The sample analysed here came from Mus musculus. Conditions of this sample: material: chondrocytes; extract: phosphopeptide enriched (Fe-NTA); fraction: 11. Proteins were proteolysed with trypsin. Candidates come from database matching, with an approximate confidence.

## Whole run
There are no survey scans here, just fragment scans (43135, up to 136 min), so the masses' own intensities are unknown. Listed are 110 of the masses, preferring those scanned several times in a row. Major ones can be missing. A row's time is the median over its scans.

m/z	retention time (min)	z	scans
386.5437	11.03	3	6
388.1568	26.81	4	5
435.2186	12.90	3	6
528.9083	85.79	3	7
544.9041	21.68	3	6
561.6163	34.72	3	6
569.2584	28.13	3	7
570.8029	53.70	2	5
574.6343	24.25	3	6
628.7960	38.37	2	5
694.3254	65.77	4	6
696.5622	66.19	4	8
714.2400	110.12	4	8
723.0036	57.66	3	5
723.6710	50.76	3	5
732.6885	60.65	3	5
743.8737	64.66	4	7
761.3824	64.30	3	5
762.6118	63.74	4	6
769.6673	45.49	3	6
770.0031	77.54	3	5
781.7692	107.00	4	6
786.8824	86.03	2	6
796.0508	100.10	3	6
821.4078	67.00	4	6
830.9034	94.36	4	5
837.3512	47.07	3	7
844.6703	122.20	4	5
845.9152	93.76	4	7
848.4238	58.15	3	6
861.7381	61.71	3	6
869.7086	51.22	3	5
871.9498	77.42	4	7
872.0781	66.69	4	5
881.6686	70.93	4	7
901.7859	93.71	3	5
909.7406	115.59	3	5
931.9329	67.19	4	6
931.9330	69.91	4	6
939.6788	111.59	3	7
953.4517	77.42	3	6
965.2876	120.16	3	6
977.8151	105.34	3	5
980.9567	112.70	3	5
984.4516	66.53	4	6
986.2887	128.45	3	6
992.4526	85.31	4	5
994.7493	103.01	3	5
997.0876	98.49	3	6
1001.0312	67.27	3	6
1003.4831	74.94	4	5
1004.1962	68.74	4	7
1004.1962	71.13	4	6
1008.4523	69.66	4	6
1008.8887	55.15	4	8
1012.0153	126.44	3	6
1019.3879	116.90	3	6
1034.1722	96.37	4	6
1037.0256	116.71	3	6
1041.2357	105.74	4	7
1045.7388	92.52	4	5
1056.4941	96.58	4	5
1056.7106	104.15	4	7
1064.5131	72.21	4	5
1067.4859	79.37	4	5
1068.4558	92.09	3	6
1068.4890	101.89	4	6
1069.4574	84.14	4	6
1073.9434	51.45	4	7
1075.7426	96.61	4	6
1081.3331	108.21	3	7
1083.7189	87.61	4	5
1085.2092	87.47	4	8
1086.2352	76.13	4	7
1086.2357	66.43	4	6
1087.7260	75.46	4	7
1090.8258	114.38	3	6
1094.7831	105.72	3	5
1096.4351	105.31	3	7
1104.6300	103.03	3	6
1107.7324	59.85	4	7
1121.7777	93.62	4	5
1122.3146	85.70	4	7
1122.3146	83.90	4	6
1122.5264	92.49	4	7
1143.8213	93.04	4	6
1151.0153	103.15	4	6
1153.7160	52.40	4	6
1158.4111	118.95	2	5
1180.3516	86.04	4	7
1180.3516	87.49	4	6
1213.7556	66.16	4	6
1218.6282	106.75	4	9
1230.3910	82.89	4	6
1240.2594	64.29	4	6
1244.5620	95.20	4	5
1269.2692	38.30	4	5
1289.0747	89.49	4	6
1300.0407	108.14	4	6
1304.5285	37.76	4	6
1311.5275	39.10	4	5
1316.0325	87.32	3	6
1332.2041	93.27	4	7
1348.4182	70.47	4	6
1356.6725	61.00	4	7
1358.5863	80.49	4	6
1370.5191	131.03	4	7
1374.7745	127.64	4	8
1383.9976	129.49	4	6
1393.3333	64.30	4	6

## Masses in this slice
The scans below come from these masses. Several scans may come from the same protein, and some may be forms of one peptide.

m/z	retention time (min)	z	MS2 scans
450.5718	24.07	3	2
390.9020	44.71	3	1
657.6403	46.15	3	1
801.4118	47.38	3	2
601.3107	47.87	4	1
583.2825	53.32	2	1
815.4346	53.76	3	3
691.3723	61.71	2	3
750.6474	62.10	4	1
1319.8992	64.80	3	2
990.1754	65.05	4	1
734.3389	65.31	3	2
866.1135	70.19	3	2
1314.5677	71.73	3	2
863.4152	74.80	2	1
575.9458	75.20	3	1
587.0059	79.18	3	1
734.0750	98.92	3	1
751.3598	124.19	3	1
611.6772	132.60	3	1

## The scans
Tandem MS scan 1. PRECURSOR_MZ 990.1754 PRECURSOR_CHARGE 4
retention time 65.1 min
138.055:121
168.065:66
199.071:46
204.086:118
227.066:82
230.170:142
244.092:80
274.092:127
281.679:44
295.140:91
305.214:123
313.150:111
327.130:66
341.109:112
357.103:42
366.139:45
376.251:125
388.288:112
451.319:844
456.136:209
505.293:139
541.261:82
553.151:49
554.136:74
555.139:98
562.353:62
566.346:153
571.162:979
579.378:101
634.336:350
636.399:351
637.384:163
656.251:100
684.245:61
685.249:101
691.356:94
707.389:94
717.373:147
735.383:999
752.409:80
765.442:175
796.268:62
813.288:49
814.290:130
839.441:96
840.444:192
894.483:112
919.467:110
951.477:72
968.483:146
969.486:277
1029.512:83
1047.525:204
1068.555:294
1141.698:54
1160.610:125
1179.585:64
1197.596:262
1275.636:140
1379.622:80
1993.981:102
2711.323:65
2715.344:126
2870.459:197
Ion assignments: 451.319 -> y(1) +K[TMTpro], 579.378 -> y(2) +Q, 636.399 -> y(3) +G, 765.442 -> y(4) +E, 894.483 -> y(5) +E, 376.251 -> b(1) +[TMTpro]-A, 505.293 -> b(2) +E, 634.336 -> b(3) +E, 735.383 -> b(4) +T, 919.467 -> b(6) +PS, 1047.525 -> b(7) +Q, 1160.610 -> b(8) +L, 1275.636 -> b(9) +D, 562.353 -> y(2)-17, 281.679 -> y(2)-17^2, 1379.622 -> y(10)-98, 717.373 -> b(4)-18, 1029.512 -> b(7)-18, 707.389 -> a(4), 244.092 -> internal-DQ, 295.140 -> internal-PSQ-18, 313.150 -> internal-PSQ, 541.261 -> internal-PSQLD, 305.214 -> intact tag
Putative peptide: [TMTpro]-AEETPSQLDQDTQVQDM[Oxidation]DEGS[Phospho]DDEEEGQK[TMTpro], 85% or [TMTpro]-AEETPSQLDQDT[Phospho]QVQDM[Oxidation]DEGSDDEEEGQK[TMTpro], 15%
Protein: Splicing factor 3A subunit 1 (Sf3a1, Q8K4Z5)

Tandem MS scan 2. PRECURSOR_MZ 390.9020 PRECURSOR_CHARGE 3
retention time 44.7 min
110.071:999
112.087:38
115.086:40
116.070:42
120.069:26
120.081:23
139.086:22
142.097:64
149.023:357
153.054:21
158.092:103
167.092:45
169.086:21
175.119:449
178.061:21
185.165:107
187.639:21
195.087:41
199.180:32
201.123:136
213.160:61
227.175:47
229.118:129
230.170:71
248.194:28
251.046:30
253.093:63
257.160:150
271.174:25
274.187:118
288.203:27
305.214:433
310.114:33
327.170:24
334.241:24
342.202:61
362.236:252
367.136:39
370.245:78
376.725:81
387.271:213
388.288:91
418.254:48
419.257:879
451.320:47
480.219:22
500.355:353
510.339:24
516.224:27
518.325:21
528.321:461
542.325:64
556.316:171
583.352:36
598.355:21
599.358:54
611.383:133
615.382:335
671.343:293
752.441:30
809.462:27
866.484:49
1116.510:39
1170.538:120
Ion assignments: 175.119 -> y(1) +R, 274.187 -> y(2) +V, 387.271 -> y(3) +L, 500.355 -> y(4) +I, 615.382 -> y(5) +D, 752.441 -> y(6) +H, 376.725 -> y(6)^2, 809.462 -> y(7) +G, 362.236 -> b(1) +[TMTpro]-G, 419.257 -> b(2) +G, 556.316 -> b(3) +H, 671.343 -> b(4) +D, 158.092 -> y(1)-17, 257.160 -> y(2)-17, 370.245 -> y(3)-17, 598.355 -> y(5)-17, 327.170 -> b(4)-18^2, 334.241 -> a(1), 528.321 -> a(3), 167.092 -> internal-GH-28, 185.165 -> internal-LV-28, 195.087 -> internal-GH, 199.180 -> internal-IL-28, 201.123 -> internal-DI-28, 213.160 -> internal-LV, 227.175 -> internal-IL, 229.118 -> internal-DI, 253.093 -> internal-HD, 310.114 -> internal-GHD, 342.202 -> internal-DIL, 110.071 -> immonium H, 112.087 -> immonium R-17, 305.214 -> intact tag
Putative peptide: [TMTpro]-GGHDILVR, 99%
Protein: Coatomer subunit gamma-1 (Copg1, Q9QZE5)

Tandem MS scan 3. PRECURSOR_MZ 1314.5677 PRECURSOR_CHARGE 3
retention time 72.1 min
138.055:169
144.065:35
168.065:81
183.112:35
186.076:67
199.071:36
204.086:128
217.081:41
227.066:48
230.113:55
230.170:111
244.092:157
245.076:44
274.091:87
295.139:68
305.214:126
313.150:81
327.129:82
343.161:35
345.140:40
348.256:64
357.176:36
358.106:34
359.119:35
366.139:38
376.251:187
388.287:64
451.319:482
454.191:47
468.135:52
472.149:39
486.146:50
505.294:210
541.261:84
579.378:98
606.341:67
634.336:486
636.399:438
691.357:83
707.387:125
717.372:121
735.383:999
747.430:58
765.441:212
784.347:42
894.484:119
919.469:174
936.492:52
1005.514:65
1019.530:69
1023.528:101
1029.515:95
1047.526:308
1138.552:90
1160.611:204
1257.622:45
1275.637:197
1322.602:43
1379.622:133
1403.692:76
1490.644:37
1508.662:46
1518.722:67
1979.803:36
Against scan 1, this peptide measures about 15.99 Da lighter. Recurring here: that scan's b(7), b(8), b(9), y(1), y(2), y(3), y(4) and y(5).
Ion assignments: 451.319 -> y(1) +K[TMTpro], 579.378 -> y(2) +Q, 636.399 -> y(3) +G, 765.441 -> y(4) +E, 894.484 -> y(5) +E, 1023.528 -> y(6) +E, 1138.552 -> y(7) +D, 376.251 -> b(1) +[TMTpro]-A, 505.294 -> b(2) +E, 634.336 -> b(3) +E, 735.383 -> b(4) +T, 919.469 -> b(6) +PS, 1047.526 -> b(7) +Q, 1160.611 -> b(8) +L, 1275.637 -> b(9) +D, 1403.692 -> b(10) +Q, 1518.722 -> b(11) +D, 747.430 -> y(4)-18, 1005.514 -> y(6)-18, 1322.602 -> y(9)-98, 1379.622 -> y(10)-98, 1508.662 -> y(11)-98, 717.372 -> b(4)-18, 1029.515 -> b(7)-18, 1257.622 -> b(9)-18, 348.256 -> a(1), 606.341 -> a(3), 707.387 -> a(4), 1019.530 -> a(7), 199.071 -> internal-DT-18, 217.081 -> internal-DT, 227.066 -> internal-DE-18, 230.113 -> internal-TQ, 244.092 -> internal-DQ, 245.076 -> internal-DE, 295.139 -> internal-PSQ-18, 313.150 -> internal-PSQ, 327.129 -> internal-QDT-18, 343.161 -> internal-VQD, 345.140 -> internal-QDT, 357.176 -> internal-QLD, 359.119 -> internal-DQD, 541.261 -> internal-PSQLD, 305.214 -> intact tag
Putative peptide: [TMTpro]-AEETPSQLDQDTQVQDMDEGS[Phospho]DDEEEGQK[TMTpro], 99%
Protein: Splicing factor 3A subunit 1 (Sf3a1, Q8K4Z5)

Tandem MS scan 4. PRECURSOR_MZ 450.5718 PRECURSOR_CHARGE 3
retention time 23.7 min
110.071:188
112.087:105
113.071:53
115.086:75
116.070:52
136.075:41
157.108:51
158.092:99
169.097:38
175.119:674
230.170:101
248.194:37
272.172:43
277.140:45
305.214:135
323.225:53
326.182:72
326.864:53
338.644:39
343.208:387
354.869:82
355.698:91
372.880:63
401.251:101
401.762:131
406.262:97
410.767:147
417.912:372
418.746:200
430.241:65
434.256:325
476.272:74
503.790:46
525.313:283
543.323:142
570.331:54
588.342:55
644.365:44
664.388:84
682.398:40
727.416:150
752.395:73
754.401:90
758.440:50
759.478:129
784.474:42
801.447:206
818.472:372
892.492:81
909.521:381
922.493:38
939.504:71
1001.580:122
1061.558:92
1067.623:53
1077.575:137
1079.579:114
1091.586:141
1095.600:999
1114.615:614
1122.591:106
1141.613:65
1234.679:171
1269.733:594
Ion assignments: 175.119 -> y(1) +R, 343.208 -> y(3) +PA, 434.256 -> b(1) +[TMTpro]-E, 727.416 -> b(3) +HR, 157.108 -> y(1)-18, 158.092 -> y(1)-17, 326.182 -> y(3)-17, 525.313 -> y(5)-98, 818.472 -> y(7)-98, 355.698 -> b(3)-17^2, 909.521 -> b(5)-98, 503.790 -> b(6)-98^2, 406.262 -> a(1), 543.323 -> a(2), 417.912 -> prec-98^3, 110.071 -> immonium H, 112.087 -> immonium R-17, 305.214 -> intact tag
Putative peptide: [TMTpro]-EHRLS[Phospho]PAR, 99%
Protein: Myosin light chain kinase, smooth muscle (Mylk, Q6PDN3)

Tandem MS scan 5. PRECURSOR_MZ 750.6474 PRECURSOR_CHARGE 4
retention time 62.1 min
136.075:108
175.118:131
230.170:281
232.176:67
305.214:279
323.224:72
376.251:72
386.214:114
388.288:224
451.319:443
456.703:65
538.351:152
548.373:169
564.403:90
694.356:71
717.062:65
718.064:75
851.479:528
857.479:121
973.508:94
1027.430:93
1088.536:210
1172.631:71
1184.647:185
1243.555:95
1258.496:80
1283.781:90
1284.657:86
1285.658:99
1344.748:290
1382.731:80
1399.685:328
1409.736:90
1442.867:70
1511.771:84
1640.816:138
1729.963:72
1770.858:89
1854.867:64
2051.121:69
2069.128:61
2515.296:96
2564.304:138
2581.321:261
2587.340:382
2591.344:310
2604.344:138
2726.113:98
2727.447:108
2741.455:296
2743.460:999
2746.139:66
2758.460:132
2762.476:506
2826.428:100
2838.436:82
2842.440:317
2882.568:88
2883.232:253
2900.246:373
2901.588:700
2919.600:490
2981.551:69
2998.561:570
Ion assignments: 451.319 -> y(1) +K[TMTpro], 538.351 -> y(2) +S, 851.479 -> y(5) +PSE, 1283.781 -> y(6) +K[TMTpro], 1729.963 -> y(10), 376.251 -> b(1) +[TMTpro]-A, 1172.631 -> b(8)-98, 2051.121 -> b(13)-98, 548.373 -> a(3), 305.214 -> intact tag
Putative peptide: [TMTpro]-ALSRS[Phospho]NEQMVSEK[TMTpro]PSESK[TMTpro], 65% or [TMTpro]-ALS[Phospho]RSNEQMVSEK[TMTpro]PSESK[TMTpro], 15% or [TMTpro]-ALSRSNEQMVS[Phospho]EK[TMTpro]PSESK[TMTpro], 10%
Protein: Calpastatin (Cast, P51125)

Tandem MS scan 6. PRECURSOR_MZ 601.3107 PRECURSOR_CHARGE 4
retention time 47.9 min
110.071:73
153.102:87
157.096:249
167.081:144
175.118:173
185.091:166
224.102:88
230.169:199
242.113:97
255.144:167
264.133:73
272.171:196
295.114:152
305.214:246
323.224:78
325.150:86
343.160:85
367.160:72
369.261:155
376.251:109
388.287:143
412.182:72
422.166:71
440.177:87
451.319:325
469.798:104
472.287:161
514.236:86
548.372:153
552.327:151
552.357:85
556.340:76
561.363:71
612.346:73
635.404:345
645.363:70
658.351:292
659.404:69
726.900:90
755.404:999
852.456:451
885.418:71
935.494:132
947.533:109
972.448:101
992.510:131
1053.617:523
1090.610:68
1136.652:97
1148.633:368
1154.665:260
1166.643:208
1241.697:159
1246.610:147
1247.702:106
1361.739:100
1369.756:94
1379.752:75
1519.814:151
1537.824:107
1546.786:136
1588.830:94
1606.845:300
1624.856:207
Ion assignments: 175.118 -> y(1) +R, 272.171 -> y(2) +P, 472.287 -> y(4) +TV, 658.351 -> y(6) +GE, 755.404 -> y(7) +P, 852.456 -> y(8) +P, 369.261 -> b(1)^2 +[TMTpro]-K[TMTpro], 469.798 -> b(3)^2 +SN, 1053.617 -> b(4) +D, 1154.665 -> b(5) +T, 1241.697 -> b(6) +S, 1369.756 -> b(7) +Q, 255.144 -> y(2)-17, 935.494 -> y(9)-98, 1136.652 -> b(5)-18, 612.346 -> b(6)-18^2, 726.900 -> b(8)-98^2, 305.214 -> intact tag
Putative peptide: [TMTpro]-K[TMTpro]SNDTSQT[Phospho]PPGETVPR, 95%
Protein: Calpastatin (Cast, P51125)

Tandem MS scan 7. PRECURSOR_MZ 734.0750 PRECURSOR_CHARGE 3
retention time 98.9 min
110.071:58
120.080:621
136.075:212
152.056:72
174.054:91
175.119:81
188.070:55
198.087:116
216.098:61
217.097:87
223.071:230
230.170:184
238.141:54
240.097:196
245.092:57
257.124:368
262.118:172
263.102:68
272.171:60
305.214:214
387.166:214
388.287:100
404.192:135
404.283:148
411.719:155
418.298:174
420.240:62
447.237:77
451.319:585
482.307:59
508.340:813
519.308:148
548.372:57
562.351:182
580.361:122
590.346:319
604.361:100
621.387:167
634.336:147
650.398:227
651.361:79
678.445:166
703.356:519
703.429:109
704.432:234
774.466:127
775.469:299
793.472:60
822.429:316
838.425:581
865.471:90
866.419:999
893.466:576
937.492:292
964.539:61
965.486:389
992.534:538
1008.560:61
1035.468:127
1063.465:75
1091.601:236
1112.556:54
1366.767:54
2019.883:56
Ion assignments: none made
Putative peptide: unassigned

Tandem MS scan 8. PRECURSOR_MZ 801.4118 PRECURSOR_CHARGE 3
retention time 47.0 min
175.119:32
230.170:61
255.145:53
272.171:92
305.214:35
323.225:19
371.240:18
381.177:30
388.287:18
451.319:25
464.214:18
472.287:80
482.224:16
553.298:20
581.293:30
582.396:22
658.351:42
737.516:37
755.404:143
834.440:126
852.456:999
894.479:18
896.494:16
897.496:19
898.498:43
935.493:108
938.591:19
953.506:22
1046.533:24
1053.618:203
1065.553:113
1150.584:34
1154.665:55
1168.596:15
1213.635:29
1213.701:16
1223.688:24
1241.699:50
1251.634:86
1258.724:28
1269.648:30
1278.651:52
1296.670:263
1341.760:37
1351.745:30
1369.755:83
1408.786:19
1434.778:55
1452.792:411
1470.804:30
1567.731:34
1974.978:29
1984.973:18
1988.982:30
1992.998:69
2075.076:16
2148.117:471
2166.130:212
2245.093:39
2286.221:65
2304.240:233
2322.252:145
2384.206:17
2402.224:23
Same neutral mass as scan 6, at another charge. Shared peaks include scan 6's b(6), b(7), y(1), y(2), y(4), y(6), y(7) and y(8).
Ion assignments: 175.119 -> y(1) +R, 272.171 -> y(2) +P, 371.240 -> y(3) +V, 472.287 -> y(4) +T, 658.351 -> y(6) +GE, 755.404 -> y(7) +P, 852.456 -> y(8) +P, 737.516 -> b(1) +[TMTpro]-K[TMTpro], 938.591 -> b(3) +SN, 1053.618 -> b(4) +D, 1154.665 -> b(5) +T, 1241.699 -> b(6) +S, 1369.755 -> b(7) +Q, 255.145 -> y(2)-17, 834.440 -> y(8)-18, 935.493 -> y(9)-98, 1150.584 -> y(11)-98, 1251.634 -> y(12)-98, 1567.731 -> y(15)-98, 1223.688 -> b(6)-18, 1351.745 -> b(7)-18, 1452.792 -> b(8)-98, 1213.701 -> a(6), 1341.760 -> a(7), 2402.224 -> prec, 381.177 -> internal-PPGE, 482.224 -> internal-PPGET, 581.293 -> internal-PPGETV, 305.214 -> intact tag
Putative peptide: [TMTpro]-K[TMTpro]SNDTSQT[Phospho]PPGETVPR, 98%
Protein: Calpastatin (Cast, P51125)

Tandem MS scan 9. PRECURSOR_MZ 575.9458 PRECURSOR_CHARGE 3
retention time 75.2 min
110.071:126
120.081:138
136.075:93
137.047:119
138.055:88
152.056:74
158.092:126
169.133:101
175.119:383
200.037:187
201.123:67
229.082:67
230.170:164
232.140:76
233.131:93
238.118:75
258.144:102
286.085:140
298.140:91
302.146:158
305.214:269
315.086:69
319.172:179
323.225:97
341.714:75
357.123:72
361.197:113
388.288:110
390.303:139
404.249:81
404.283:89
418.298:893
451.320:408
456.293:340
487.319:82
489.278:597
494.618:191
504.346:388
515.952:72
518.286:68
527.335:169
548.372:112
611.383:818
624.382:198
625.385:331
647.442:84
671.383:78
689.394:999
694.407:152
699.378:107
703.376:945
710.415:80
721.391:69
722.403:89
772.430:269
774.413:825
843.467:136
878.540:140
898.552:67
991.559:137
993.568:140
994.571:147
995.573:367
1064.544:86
Ion assignments: 175.119 -> y(1) +R, 232.140 -> y(2) +G, 319.172 -> y(3) +S, 489.278 -> y(5) +GL, 689.394 -> y(7) +IS, 418.298 -> b(1) +[TMTpro]-L, 158.092 -> y(1)-17, 302.146 -> y(3)-17, 671.383 -> y(7)-18, 772.430 -> y(8)-64, 843.467 -> y(9)-64, 487.319 -> b(2)-98, 721.391 -> b(4)-98, 390.303 -> a(1), 258.144 -> internal-ISG, 305.214 -> intact tag
Putative peptide: [TMTpro]-LS[Phospho]SM[Oxidation]AM[Oxidation]ISGLSGR, 60% or [TMTpro]-LSS[Phospho]M[Oxidation]AM[Oxidation]ISGLSGR, 40%
Protein: Myosin light chain kinase, smooth muscle (Mylk, Q6PDN3)

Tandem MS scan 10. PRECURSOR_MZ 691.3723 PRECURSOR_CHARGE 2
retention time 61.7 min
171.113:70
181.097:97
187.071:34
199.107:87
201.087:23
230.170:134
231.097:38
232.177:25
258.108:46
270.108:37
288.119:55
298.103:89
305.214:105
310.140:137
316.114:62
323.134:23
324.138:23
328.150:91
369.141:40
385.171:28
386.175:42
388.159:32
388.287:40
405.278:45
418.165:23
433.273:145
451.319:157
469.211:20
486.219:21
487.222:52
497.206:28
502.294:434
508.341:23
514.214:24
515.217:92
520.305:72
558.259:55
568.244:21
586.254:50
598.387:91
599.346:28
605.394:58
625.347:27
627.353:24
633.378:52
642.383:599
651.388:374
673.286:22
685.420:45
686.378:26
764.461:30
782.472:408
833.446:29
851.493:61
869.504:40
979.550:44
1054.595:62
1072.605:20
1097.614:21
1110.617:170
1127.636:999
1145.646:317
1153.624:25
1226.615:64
Ion assignments: 1054.595 -> y(6), 231.097 -> b(2) +[Acetyl]-ST, 328.150 -> b(3) +P, 385.171 -> b(4) +G, 979.550 -> y(5)-18, 310.140 -> b(3)-18, 305.214 -> intact tag
Putative peptide: [Acetyl]-STPGK[TMTpro]ENFR, 90%
Protein: Importin subunit alpha-5 (Kpna1, Q60960)

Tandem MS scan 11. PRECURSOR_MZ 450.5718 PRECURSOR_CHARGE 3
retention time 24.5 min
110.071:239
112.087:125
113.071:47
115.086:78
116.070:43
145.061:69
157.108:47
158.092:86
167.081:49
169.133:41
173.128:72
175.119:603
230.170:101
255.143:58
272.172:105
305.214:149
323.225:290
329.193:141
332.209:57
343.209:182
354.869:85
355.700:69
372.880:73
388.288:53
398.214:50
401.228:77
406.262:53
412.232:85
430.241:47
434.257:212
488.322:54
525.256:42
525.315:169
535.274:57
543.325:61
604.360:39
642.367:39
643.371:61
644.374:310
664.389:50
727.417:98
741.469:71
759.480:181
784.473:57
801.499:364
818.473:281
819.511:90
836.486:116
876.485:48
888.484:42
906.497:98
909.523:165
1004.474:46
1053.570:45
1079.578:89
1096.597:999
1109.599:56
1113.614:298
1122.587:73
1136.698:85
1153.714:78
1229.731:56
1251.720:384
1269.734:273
Same precursor as scan 4. Recurring here: scan 4's b(1), b(3), y(1) and y(3).
Ion assignments: 175.119 -> y(1) +R, 343.209 -> y(3) +PA, 434.257 -> b(1) +[TMTpro]-E, 727.417 -> b(3) +HR, 157.108 -> y(1)-18, 158.092 -> y(1)-17, 412.232 -> y(4)-98, 525.315 -> y(5)-98, 818.473 -> y(7)-98, 355.700 -> b(3)-17^2, 909.523 -> b(5)-98, 406.262 -> a(1), 543.325 -> a(2), 110.071 -> immonium H, 112.087 -> immonium R-17, 305.214 -> intact tag
Putative peptide: [TMTpro]-EHRLS[Phospho]PAR, 98%
Protein: Myosin light chain kinase, smooth muscle (Mylk, Q6PDN3)

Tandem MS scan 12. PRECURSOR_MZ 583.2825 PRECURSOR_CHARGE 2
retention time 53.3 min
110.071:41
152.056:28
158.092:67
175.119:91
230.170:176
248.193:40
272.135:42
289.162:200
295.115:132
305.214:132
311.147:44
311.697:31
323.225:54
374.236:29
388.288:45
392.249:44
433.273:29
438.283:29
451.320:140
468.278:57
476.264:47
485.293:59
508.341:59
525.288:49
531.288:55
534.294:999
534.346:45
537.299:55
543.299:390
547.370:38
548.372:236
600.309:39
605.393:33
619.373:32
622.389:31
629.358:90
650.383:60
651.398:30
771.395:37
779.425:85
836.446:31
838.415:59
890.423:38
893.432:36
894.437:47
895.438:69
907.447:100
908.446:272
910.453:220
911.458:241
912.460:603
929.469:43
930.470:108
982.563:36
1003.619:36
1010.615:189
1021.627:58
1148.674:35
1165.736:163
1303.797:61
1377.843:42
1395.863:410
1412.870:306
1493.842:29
Ion assignments: 175.119 -> y(1) +R, 289.162 -> y(3) +GG, 531.288 -> y(5) +LE, 468.278 -> b(1) +[TMTpro]-Y, 158.092 -> y(1)-17, 272.135 -> y(3)-17, 600.309 -> y(6)-98, 537.299 -> b(2)-98, 650.383 -> b(3)-98, 779.425 -> b(4)-98, 836.446 -> b(5)-98, 534.294 -> prec-98^2, 305.214 -> intact tag
Putative peptide: [TMTpro]-YS[Phospho]LEGGR, 95%
Protein: Ankyrin-2 (Ank2, Q8C8R3)

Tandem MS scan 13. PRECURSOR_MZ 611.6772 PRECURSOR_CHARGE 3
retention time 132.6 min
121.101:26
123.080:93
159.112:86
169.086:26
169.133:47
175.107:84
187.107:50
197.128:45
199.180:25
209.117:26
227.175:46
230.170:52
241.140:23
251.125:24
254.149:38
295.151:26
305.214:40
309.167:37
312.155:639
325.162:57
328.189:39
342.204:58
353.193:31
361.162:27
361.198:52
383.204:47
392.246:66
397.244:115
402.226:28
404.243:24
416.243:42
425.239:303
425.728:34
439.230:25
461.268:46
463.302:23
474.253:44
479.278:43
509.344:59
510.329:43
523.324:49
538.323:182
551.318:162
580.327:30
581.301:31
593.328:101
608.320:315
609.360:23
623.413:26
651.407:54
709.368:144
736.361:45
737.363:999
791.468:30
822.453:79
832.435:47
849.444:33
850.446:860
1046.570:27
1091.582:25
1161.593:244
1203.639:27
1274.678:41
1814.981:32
Ion assignments: 175.107 -> y(2) +VG, 392.246 -> b(1) +[TMTpro]-S, 479.278 -> b(2) +S, 608.320 -> b(3) +E, 737.363 -> b(4) +E, 850.446 -> b(5) +L, 1046.570 -> b(7) +PV, 1161.593 -> b(8) +D, 1274.678 -> b(9) +I, 461.268 -> b(2)-18, 832.435 -> b(5)-18, 580.327 -> a(3), 709.368 -> a(4), 822.453 -> a(5), 159.112 -> internal-SV-28, 169.133 -> internal-PV-28, 187.107 -> internal-SV, 197.128 -> internal-PV, 199.180 -> internal-II-28, 227.175 -> internal-II, 312.155 -> internal-PVD, 328.189 -> internal-VDI, 342.204 -> internal-DII, 425.239 -> internal-LPVD, 538.323 -> internal-PVDII, 651.407 -> internal-PVDIIL, 305.214 -> intact tag
Putative peptide: [TMTpro]-SSEELPVDIILASVG, 99%
Protein: Coatomer subunit gamma-1 (Copg1, Q9QZE5)

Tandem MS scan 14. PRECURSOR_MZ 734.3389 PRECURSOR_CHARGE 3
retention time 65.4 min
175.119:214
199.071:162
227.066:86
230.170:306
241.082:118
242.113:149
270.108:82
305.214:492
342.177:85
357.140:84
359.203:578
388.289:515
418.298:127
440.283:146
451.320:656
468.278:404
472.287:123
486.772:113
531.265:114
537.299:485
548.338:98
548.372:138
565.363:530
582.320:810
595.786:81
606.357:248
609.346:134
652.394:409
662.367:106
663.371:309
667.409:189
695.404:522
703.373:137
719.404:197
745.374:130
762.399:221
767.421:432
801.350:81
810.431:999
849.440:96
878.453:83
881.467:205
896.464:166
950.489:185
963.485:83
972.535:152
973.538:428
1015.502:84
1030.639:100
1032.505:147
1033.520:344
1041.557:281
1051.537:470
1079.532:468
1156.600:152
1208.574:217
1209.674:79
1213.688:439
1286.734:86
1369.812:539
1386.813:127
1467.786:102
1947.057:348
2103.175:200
Ion assignments: none made
Putative peptide: unassigned

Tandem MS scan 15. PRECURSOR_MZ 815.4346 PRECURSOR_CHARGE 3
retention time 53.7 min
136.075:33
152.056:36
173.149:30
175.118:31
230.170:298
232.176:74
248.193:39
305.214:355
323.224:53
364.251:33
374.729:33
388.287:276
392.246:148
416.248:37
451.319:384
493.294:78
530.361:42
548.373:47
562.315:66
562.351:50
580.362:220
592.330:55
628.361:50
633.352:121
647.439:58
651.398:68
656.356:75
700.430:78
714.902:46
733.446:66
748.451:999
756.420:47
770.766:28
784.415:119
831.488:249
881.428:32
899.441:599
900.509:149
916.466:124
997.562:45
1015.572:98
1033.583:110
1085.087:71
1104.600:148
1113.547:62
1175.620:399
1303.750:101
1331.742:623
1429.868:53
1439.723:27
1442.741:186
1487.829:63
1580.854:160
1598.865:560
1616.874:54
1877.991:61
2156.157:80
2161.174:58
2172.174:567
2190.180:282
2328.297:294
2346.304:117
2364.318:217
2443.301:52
Ion assignments: 451.319 -> y(1) +K[TMTpro], 580.362 -> y(2) +E, 651.398 -> y(3) +A, 748.451 -> y(4) +P, 374.729 -> y(4)^2, 1113.547 -> y(7) +PST[Phospho], 392.246 -> b(1) +[TMTpro]-S, 493.294 -> b(2) +T, 656.356 -> b(3) +Y, 784.415 -> b(4) +Q, 899.441 -> b(5) +D, 1331.742 -> b(6) +K[TMTpro], 714.902 -> b(7)^2 +P, 562.351 -> y(2)-18, 831.488 -> y(5)-98, 416.248 -> y(5)-98^2, 1015.572 -> y(7)-98, 881.428 -> b(5)-18, 1598.865 -> b(9)-98, 364.251 -> a(1), 628.361 -> a(3), 756.420 -> a(4), 1303.750 -> a(6), 530.361 -> internal-K[TMTpro]P, 136.075 -> immonium Y, 305.214 -> intact tag
Putative peptide: [TMTpro]-STYQDK[TMTpro]PST[Phospho]PAEK[TMTpro], 98%
Protein: Calpastatin (Cast, P51125)

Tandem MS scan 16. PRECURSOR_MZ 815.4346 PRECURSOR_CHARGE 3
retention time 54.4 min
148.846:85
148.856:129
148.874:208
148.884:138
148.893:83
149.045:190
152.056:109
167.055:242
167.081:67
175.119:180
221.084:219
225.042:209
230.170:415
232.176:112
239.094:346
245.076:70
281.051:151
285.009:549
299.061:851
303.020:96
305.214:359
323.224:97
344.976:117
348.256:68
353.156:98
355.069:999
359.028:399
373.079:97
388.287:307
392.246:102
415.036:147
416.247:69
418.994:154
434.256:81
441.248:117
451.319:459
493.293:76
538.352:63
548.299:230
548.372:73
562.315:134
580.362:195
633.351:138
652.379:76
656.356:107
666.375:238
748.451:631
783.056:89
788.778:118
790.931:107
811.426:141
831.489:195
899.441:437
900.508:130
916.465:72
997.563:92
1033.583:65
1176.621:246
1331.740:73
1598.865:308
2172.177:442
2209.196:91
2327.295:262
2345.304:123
Same precursor as scan 15. The peaks in common include scan 15's b(1), b(2), b(3), b(5), b(6), y(1), y(2) and y(4).
Ion assignments: 451.319 -> y(1) +K[TMTpro], 580.362 -> y(2) +E, 748.451 -> y(4) +PA, 392.246 -> b(1) +[TMTpro]-S, 493.293 -> b(2) +T, 656.356 -> b(3) +Y, 899.441 -> b(5) +QD, 1331.740 -> b(6) +K[TMTpro], 666.375 -> b(6)^2, 831.489 -> y(5)-98, 416.247 -> y(5)-98^2, 1598.865 -> b(9)-98, 305.214 -> intact tag
Putative peptide: [TMTpro]-STYQDK[TMTpro]PST[Phospho]PAEK[TMTpro], 95%
Protein: Calpastatin (Cast, P51125)

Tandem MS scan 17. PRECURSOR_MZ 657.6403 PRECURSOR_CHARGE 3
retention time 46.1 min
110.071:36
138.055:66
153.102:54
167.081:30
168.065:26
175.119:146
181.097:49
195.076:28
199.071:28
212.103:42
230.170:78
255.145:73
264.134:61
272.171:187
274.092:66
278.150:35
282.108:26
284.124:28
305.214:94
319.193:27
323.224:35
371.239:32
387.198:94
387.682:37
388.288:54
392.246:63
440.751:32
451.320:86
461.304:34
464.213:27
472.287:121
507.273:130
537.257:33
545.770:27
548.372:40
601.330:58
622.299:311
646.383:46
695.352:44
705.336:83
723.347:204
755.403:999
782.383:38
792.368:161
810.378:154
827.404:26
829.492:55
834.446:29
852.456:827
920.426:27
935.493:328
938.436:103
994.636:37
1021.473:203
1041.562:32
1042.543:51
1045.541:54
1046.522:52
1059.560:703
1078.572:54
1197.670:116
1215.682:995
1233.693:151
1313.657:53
Compared with scan 8, this peptide measures about 431.31 Da lighter. Shared peaks include scan 8's y(1), y(2), y(3), y(4), y(7) and y(8). Shifted by that mass: that scan's b(3) to 507.273 (b(2) here), b(4) to 622.299 (b(3) here), b(5) to 723.347 (b(4) here).
Ion assignments: 175.119 -> y(1) +R, 272.171 -> y(2) +P, 371.239 -> y(3) +V, 472.287 -> y(4) +T, 601.330 -> y(5) +E, 755.403 -> y(7) +PG, 852.456 -> y(8) +P, 392.246 -> b(1) +[TMTpro]-S, 507.273 -> b(2) +N[Deamidated], 622.299 -> b(3) +D, 723.347 -> b(4) +T, 255.145 -> y(2)-17, 834.446 -> y(8)-18, 935.493 -> y(9)-18, 705.336 -> b(4)-18, 792.368 -> b(5)-98, 920.426 -> b(6)-98, 1021.473 -> b(7)-98, 695.352 -> a(4), 284.124 -> internal-PGE, 305.214 -> intact tag
Putative peptide: [TMTpro]-SN[Deamidated]DTS[Phospho]QTPPGETVPR, 85%
Protein: Calpastatin (Cast, P51125)

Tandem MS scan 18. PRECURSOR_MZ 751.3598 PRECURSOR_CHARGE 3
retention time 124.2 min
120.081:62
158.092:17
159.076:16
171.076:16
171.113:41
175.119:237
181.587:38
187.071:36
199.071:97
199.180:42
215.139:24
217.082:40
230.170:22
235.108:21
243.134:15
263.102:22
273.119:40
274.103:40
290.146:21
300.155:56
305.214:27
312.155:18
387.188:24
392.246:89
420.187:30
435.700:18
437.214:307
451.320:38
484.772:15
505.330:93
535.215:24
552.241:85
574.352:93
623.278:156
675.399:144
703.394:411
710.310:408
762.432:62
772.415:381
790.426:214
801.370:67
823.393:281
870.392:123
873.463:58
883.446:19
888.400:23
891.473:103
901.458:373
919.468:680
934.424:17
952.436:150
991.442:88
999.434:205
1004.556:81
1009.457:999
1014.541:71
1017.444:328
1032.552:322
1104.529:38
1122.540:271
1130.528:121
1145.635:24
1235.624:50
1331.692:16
Ion assignments: 175.119 -> y(1) +R, 290.146 -> y(2) +D, 437.214 -> y(3) +F, 552.241 -> y(4) +D, 623.278 -> y(5) +A, 710.310 -> y(6) +S, 823.393 -> y(7) +L, 952.436 -> y(8) +E, 1009.457 -> y(9) +G, 1122.540 -> y(10) +I, 1235.624 -> y(11) +L, 392.246 -> b(1) +[TMTpro]-S, 505.330 -> b(2) +L, 801.370 -> b(4) +S[Phospho]E, 888.400 -> b(5) +S, 1017.444 -> b(6) +E, 1130.528 -> b(7) +L, 158.092 -> y(1)-17, 273.119 -> y(2)-17, 420.187 -> y(3)-17, 535.215 -> y(4)-17, 934.424 -> y(8)-18, 991.442 -> y(9)-18, 1104.529 -> y(10)-18, 574.352 -> b(3)-98, 703.394 -> b(4)-98, 790.426 -> b(5)-98, 870.392 -> b(5)-18, 919.468 -> b(6)-98, 999.434 -> b(6)-18, 1032.552 -> b(7)-98, 1145.635 -> b(8)-98, 1331.692 -> b(10)-98, 159.076 -> internal-SA, 171.113 -> internal-IG, 187.071 -> internal-GE, 199.071 -> internal-ES-18, 215.139 -> internal-EL-28, 217.082 -> internal-ES, 235.108 -> internal-DF-28, 243.134 -> internal-EL, 263.102 -> internal-DF, 274.103 -> internal-SAD, 300.155 -> internal-IGE, 387.188 -> internal-GELS, 120.081 -> immonium F, 305.214 -> intact tag
Putative peptide: [TMTpro]-SLS[Phospho]ESELIGELSADFDR, 99%
Protein: Calpastatin (Cast, P51125)

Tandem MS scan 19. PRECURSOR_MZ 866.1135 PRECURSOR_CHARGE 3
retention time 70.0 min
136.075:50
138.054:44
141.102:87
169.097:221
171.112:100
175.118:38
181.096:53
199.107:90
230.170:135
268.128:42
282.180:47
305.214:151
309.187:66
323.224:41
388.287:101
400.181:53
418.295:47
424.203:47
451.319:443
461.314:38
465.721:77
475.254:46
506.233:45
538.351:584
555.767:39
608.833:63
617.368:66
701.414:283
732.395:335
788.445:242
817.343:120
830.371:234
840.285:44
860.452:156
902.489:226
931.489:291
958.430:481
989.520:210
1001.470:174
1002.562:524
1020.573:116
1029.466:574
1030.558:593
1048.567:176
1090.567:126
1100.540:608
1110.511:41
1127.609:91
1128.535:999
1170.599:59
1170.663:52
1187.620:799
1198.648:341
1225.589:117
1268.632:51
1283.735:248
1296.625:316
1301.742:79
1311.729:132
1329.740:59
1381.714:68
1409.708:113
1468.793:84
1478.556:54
Ion assignments: 451.319 -> y(1) +K[TMTpro], 538.351 -> y(2) +S, 701.414 -> y(3) +Y, 788.445 -> y(4) +S, 902.489 -> y(5) +N, 989.520 -> y(6) +S, 1090.567 -> y(7) +T, 1187.620 -> y(8) +P, 1468.793 -> y(11) +PAI, 461.314 -> b(1) +[TMTpro]-R, 830.371 -> b(4) +S[Phospho]SD, 958.430 -> b(5) +Q, 1029.466 -> b(6) +A, 1128.535 -> b(7) +V, 1225.589 -> b(8) +P, 1296.625 -> b(9) +A, 1409.708 -> b(10) +I, 1170.599 -> y(8)-17, 617.368 -> b(3)-98, 309.187 -> b(3)-98^2, 732.395 -> b(4)-98, 931.489 -> b(6)-98, 506.233 -> b(6)-18^2, 1030.558 -> b(7)-98, 555.767 -> b(7)-18^2, 1127.609 -> b(8)-98, 1198.648 -> b(9)-98, 1311.729 -> b(10)-98, 1001.470 -> a(6), 1100.540 -> a(7), 1268.632 -> a(9), 1381.714 -> a(10), 141.102 -> internal-PA-28, 169.097 -> internal-PA, 171.112 -> internal-AV, 181.096 -> internal-PT-18, 199.107 -> internal-PT, 282.180 -> internal-PAI, 400.181 -> internal-PTSN, 136.075 -> immonium Y, 305.214 -> intact tag
Putative peptide: [TMTpro]-RS[Phospho]SDQAVPAIPTSNSYSK[TMTpro], 60% or [TMTpro]-RSS[Phospho]DQAVPAIPTSNSYSK[TMTpro], 40%
Protein: Serine/threonine-protein kinase MARK2 (Mark2, Q05512)

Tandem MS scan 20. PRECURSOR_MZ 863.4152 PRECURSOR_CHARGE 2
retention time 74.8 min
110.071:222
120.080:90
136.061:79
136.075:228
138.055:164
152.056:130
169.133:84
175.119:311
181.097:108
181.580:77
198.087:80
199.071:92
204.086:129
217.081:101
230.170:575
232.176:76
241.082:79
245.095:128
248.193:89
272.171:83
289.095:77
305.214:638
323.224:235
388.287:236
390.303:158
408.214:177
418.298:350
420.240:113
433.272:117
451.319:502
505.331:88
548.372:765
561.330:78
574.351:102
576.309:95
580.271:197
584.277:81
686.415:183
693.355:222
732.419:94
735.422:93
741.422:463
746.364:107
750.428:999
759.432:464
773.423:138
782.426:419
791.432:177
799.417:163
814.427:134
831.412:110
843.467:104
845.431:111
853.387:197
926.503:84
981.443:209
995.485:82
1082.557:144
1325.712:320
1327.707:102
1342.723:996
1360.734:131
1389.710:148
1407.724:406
Ion assignments: 175.119 -> y(1) +R, 576.309 -> y(6), 418.298 -> b(1) +[TMTpro]-L, 505.331 -> b(2) +S, 843.467 -> y(9)-64, 574.351 -> b(3)-98, 390.303 -> a(1), 814.427 -> prec-98^2, 831.412 -> prec-64^2, 305.214 -> intact tag
Putative peptide: [TMTpro]-LSS[Phospho]M[Oxidation]AM[Oxidation]ISGLSGR, 90%
Protein: Myosin light chain kinase, smooth muscle (Mylk, Q6PDN3)

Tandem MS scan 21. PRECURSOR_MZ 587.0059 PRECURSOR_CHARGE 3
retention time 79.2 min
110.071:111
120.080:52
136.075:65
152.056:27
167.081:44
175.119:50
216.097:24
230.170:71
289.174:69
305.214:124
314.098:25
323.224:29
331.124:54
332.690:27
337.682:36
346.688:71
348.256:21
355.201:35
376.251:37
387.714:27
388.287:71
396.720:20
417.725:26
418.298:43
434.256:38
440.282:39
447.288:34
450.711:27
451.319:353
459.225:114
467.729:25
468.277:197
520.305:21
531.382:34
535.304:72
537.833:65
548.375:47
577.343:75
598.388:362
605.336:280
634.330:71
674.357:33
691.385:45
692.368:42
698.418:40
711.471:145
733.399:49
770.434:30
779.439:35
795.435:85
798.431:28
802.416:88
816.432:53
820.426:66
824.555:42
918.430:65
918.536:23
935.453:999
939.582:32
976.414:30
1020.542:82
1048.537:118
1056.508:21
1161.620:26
Ion assignments: 451.319 -> y(1) +K[TMTpro], 598.388 -> y(2) +F, 711.471 -> y(3) +L, 824.555 -> y(4) +L, 939.582 -> y(5) +D, 468.277 -> b(1) +[TMTpro]-Y, 605.336 -> b(2) +H, 692.368 -> b(3) +S, 346.688 -> b(3)^2, 820.426 -> b(4) +Q, 935.453 -> b(5) +D, 1048.537 -> b(6) +L, 1161.620 -> b(7) +L, 674.357 -> b(3)-18, 337.682 -> b(3)-18^2, 802.416 -> b(4)-18, 918.430 -> b(5)-17, 459.225 -> b(5)-18^2, 440.282 -> a(1), 577.343 -> a(2), 1020.542 -> a(6), 216.097 -> internal-SQ, 331.124 -> internal-SQD, 110.071 -> immonium H, 120.080 -> immonium F, 136.075 -> immonium Y, 305.214 -> intact tag
Putative peptide: [TMTpro]-YHSQDLLFK[TMTpro], 99%
Protein: Melanotransferrin (Meltf, Q9R0R1)

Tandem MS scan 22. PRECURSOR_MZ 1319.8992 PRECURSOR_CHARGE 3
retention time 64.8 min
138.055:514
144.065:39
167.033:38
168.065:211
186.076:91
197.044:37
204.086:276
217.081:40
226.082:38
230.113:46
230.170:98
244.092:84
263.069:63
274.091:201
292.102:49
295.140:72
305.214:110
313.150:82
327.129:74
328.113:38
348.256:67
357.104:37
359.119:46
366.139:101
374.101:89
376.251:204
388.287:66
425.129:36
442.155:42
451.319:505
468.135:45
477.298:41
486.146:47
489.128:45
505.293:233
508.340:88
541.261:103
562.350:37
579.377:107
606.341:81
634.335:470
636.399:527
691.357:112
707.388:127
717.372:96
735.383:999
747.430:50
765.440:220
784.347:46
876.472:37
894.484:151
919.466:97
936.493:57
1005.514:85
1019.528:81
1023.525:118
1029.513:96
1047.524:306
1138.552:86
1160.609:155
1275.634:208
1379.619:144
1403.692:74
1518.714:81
Same neutral mass as scan 1, at another charge and at about the same time. The peaks in common include scan 1's b(7), b(8), b(9), y(1), y(2), y(3), y(4) and y(5).
Ion assignments: 451.319 -> y(1) +K[TMTpro], 579.377 -> y(2) +Q, 636.399 -> y(3) +G, 765.440 -> y(4) +E, 894.484 -> y(5) +E, 1023.525 -> y(6) +E, 1138.552 -> y(7) +D, 376.251 -> b(1) +[TMTpro]-A, 505.293 -> b(2) +E, 634.335 -> b(3) +E, 735.383 -> b(4) +T, 919.466 -> b(6) +PS, 1047.524 -> b(7) +Q, 1160.609 -> b(8) +L, 1275.634 -> b(9) +D, 1403.692 -> b(10) +Q, 1518.714 -> b(11) +D, 562.350 -> y(2)-17, 747.430 -> y(4)-18, 876.472 -> y(5)-18, 1005.514 -> y(6)-18, 1379.619 -> y(10)-98, 717.372 -> b(4)-18, 1029.513 -> b(7)-18, 348.256 -> a(1), 477.298 -> a(2), 606.341 -> a(3), 707.388 -> a(4), 1019.528 -> a(7), 217.081 -> internal-DT, 230.113 -> internal-TQ, 244.092 -> internal-DQ, 263.069 -> internal-DM[Oxidation], 295.140 -> internal-PSQ-18, 313.150 -> internal-PSQ, 359.119 -> internal-DQD, 541.261 -> internal-PSQLD, 305.214 -> intact tag
Putative peptide: [TMTpro]-AEETPSQLDQDTQVQDM[Oxidation]DEGS[Phospho]DDEEEGQK[TMTpro], 95%
Protein: Splicing factor 3A subunit 1 (Sf3a1, Q8K4Z5)

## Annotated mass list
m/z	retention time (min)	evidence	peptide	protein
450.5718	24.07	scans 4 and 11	[TMTpro]-EHRLS[Phospho]PAR	Mylk
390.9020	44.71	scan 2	[TMTpro]-GGHDILVR	Copg1
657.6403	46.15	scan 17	[TMTpro]-SN[Deamidated]DTS[Phospho]QTPPGETVPR	Cast
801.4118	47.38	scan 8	[TMTpro]-K[TMTpro]SNDTSQT[Phospho]PPGETVPR	Cast
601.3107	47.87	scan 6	[TMTpro]-K[TMTpro]SNDTSQT[Phospho]PPGETVPR	Cast
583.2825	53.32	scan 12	[TMTpro]-YS[Phospho]LEGGR	Ank2
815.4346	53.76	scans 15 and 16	[TMTpro]-STYQDK[TMTpro]PST[Phospho]PAEK[TMTpro]	Cast
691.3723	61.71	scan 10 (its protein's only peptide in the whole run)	[Acetyl]-STPGK[TMTpro]ENFR	Kpna1 (rests on one peptide)
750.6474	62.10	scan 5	[TMTpro]-ALSRS[Phospho]NEQMVSEK[TMTpro]PSESK[TMTpro] (site uncertain)	Cast
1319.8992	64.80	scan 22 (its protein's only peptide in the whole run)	[TMTpro]-AEETPSQLDQDTQVQDM[Oxidation]DEGS[Phospho]DDEEEGQK[TMTpro]	Sf3a1 (rests on one peptide)
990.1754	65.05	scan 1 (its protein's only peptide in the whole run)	[TMTpro]-AEETPSQLDQDTQVQDM[Oxidation]DEGS[Phospho]DDEEEGQK[TMTpro] (site uncertain)	Sf3a1 (rests on one peptide)
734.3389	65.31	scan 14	unassigned	-
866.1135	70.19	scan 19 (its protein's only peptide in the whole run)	[TMTpro]-RS[Phospho]SDQAVPAIPTSNSYSK[TMTpro] (site uncertain)	Mark2 (rests on one peptide)
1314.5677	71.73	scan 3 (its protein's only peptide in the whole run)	[TMTpro]-AEETPSQLDQDTQVQDMDEGS[Phospho]DDEEEGQK[TMTpro]	Sf3a1 (rests on one peptide)
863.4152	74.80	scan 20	[TMTpro]-LSS[Phospho]M[Oxidation]AM[Oxidation]ISGLSGR	Mylk
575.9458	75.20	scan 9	[TMTpro]-LS[Phospho]SM[Oxidation]AM[Oxidation]ISGLSGR (site uncertain)	Mylk
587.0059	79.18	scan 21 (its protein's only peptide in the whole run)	[TMTpro]-YHSQDLLFK[TMTpro]	Meltf (rests on one peptide)
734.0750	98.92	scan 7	unassigned	-
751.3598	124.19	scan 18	[TMTpro]-SLS[Phospho]ESELIGELSADFDR	Cast
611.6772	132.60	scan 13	[TMTpro]-SSEELPVDIILASVG	Copg1

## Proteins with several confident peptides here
- Scans 2 and 13: 2 peptides of Coatomer subunit gamma-1 (Copg1, Q9QZE5). These scans cover residues 836-843 and 860-874 of its 874 residues.
- Scans 4, 9, 11 and 20: 2 peptides of Myosin light chain kinase, smooth muscle (Mylk, Q6PDN3). These scans cover residues 598-605 and 1780-1792 of its 1941 residues.
- Scans 5, 6, 8, 15, 16, 17 and 18: 5 peptides of Calpastatin (Cast, P51125). These scans cover residues 161-178 and 442-487 of its 788 residues.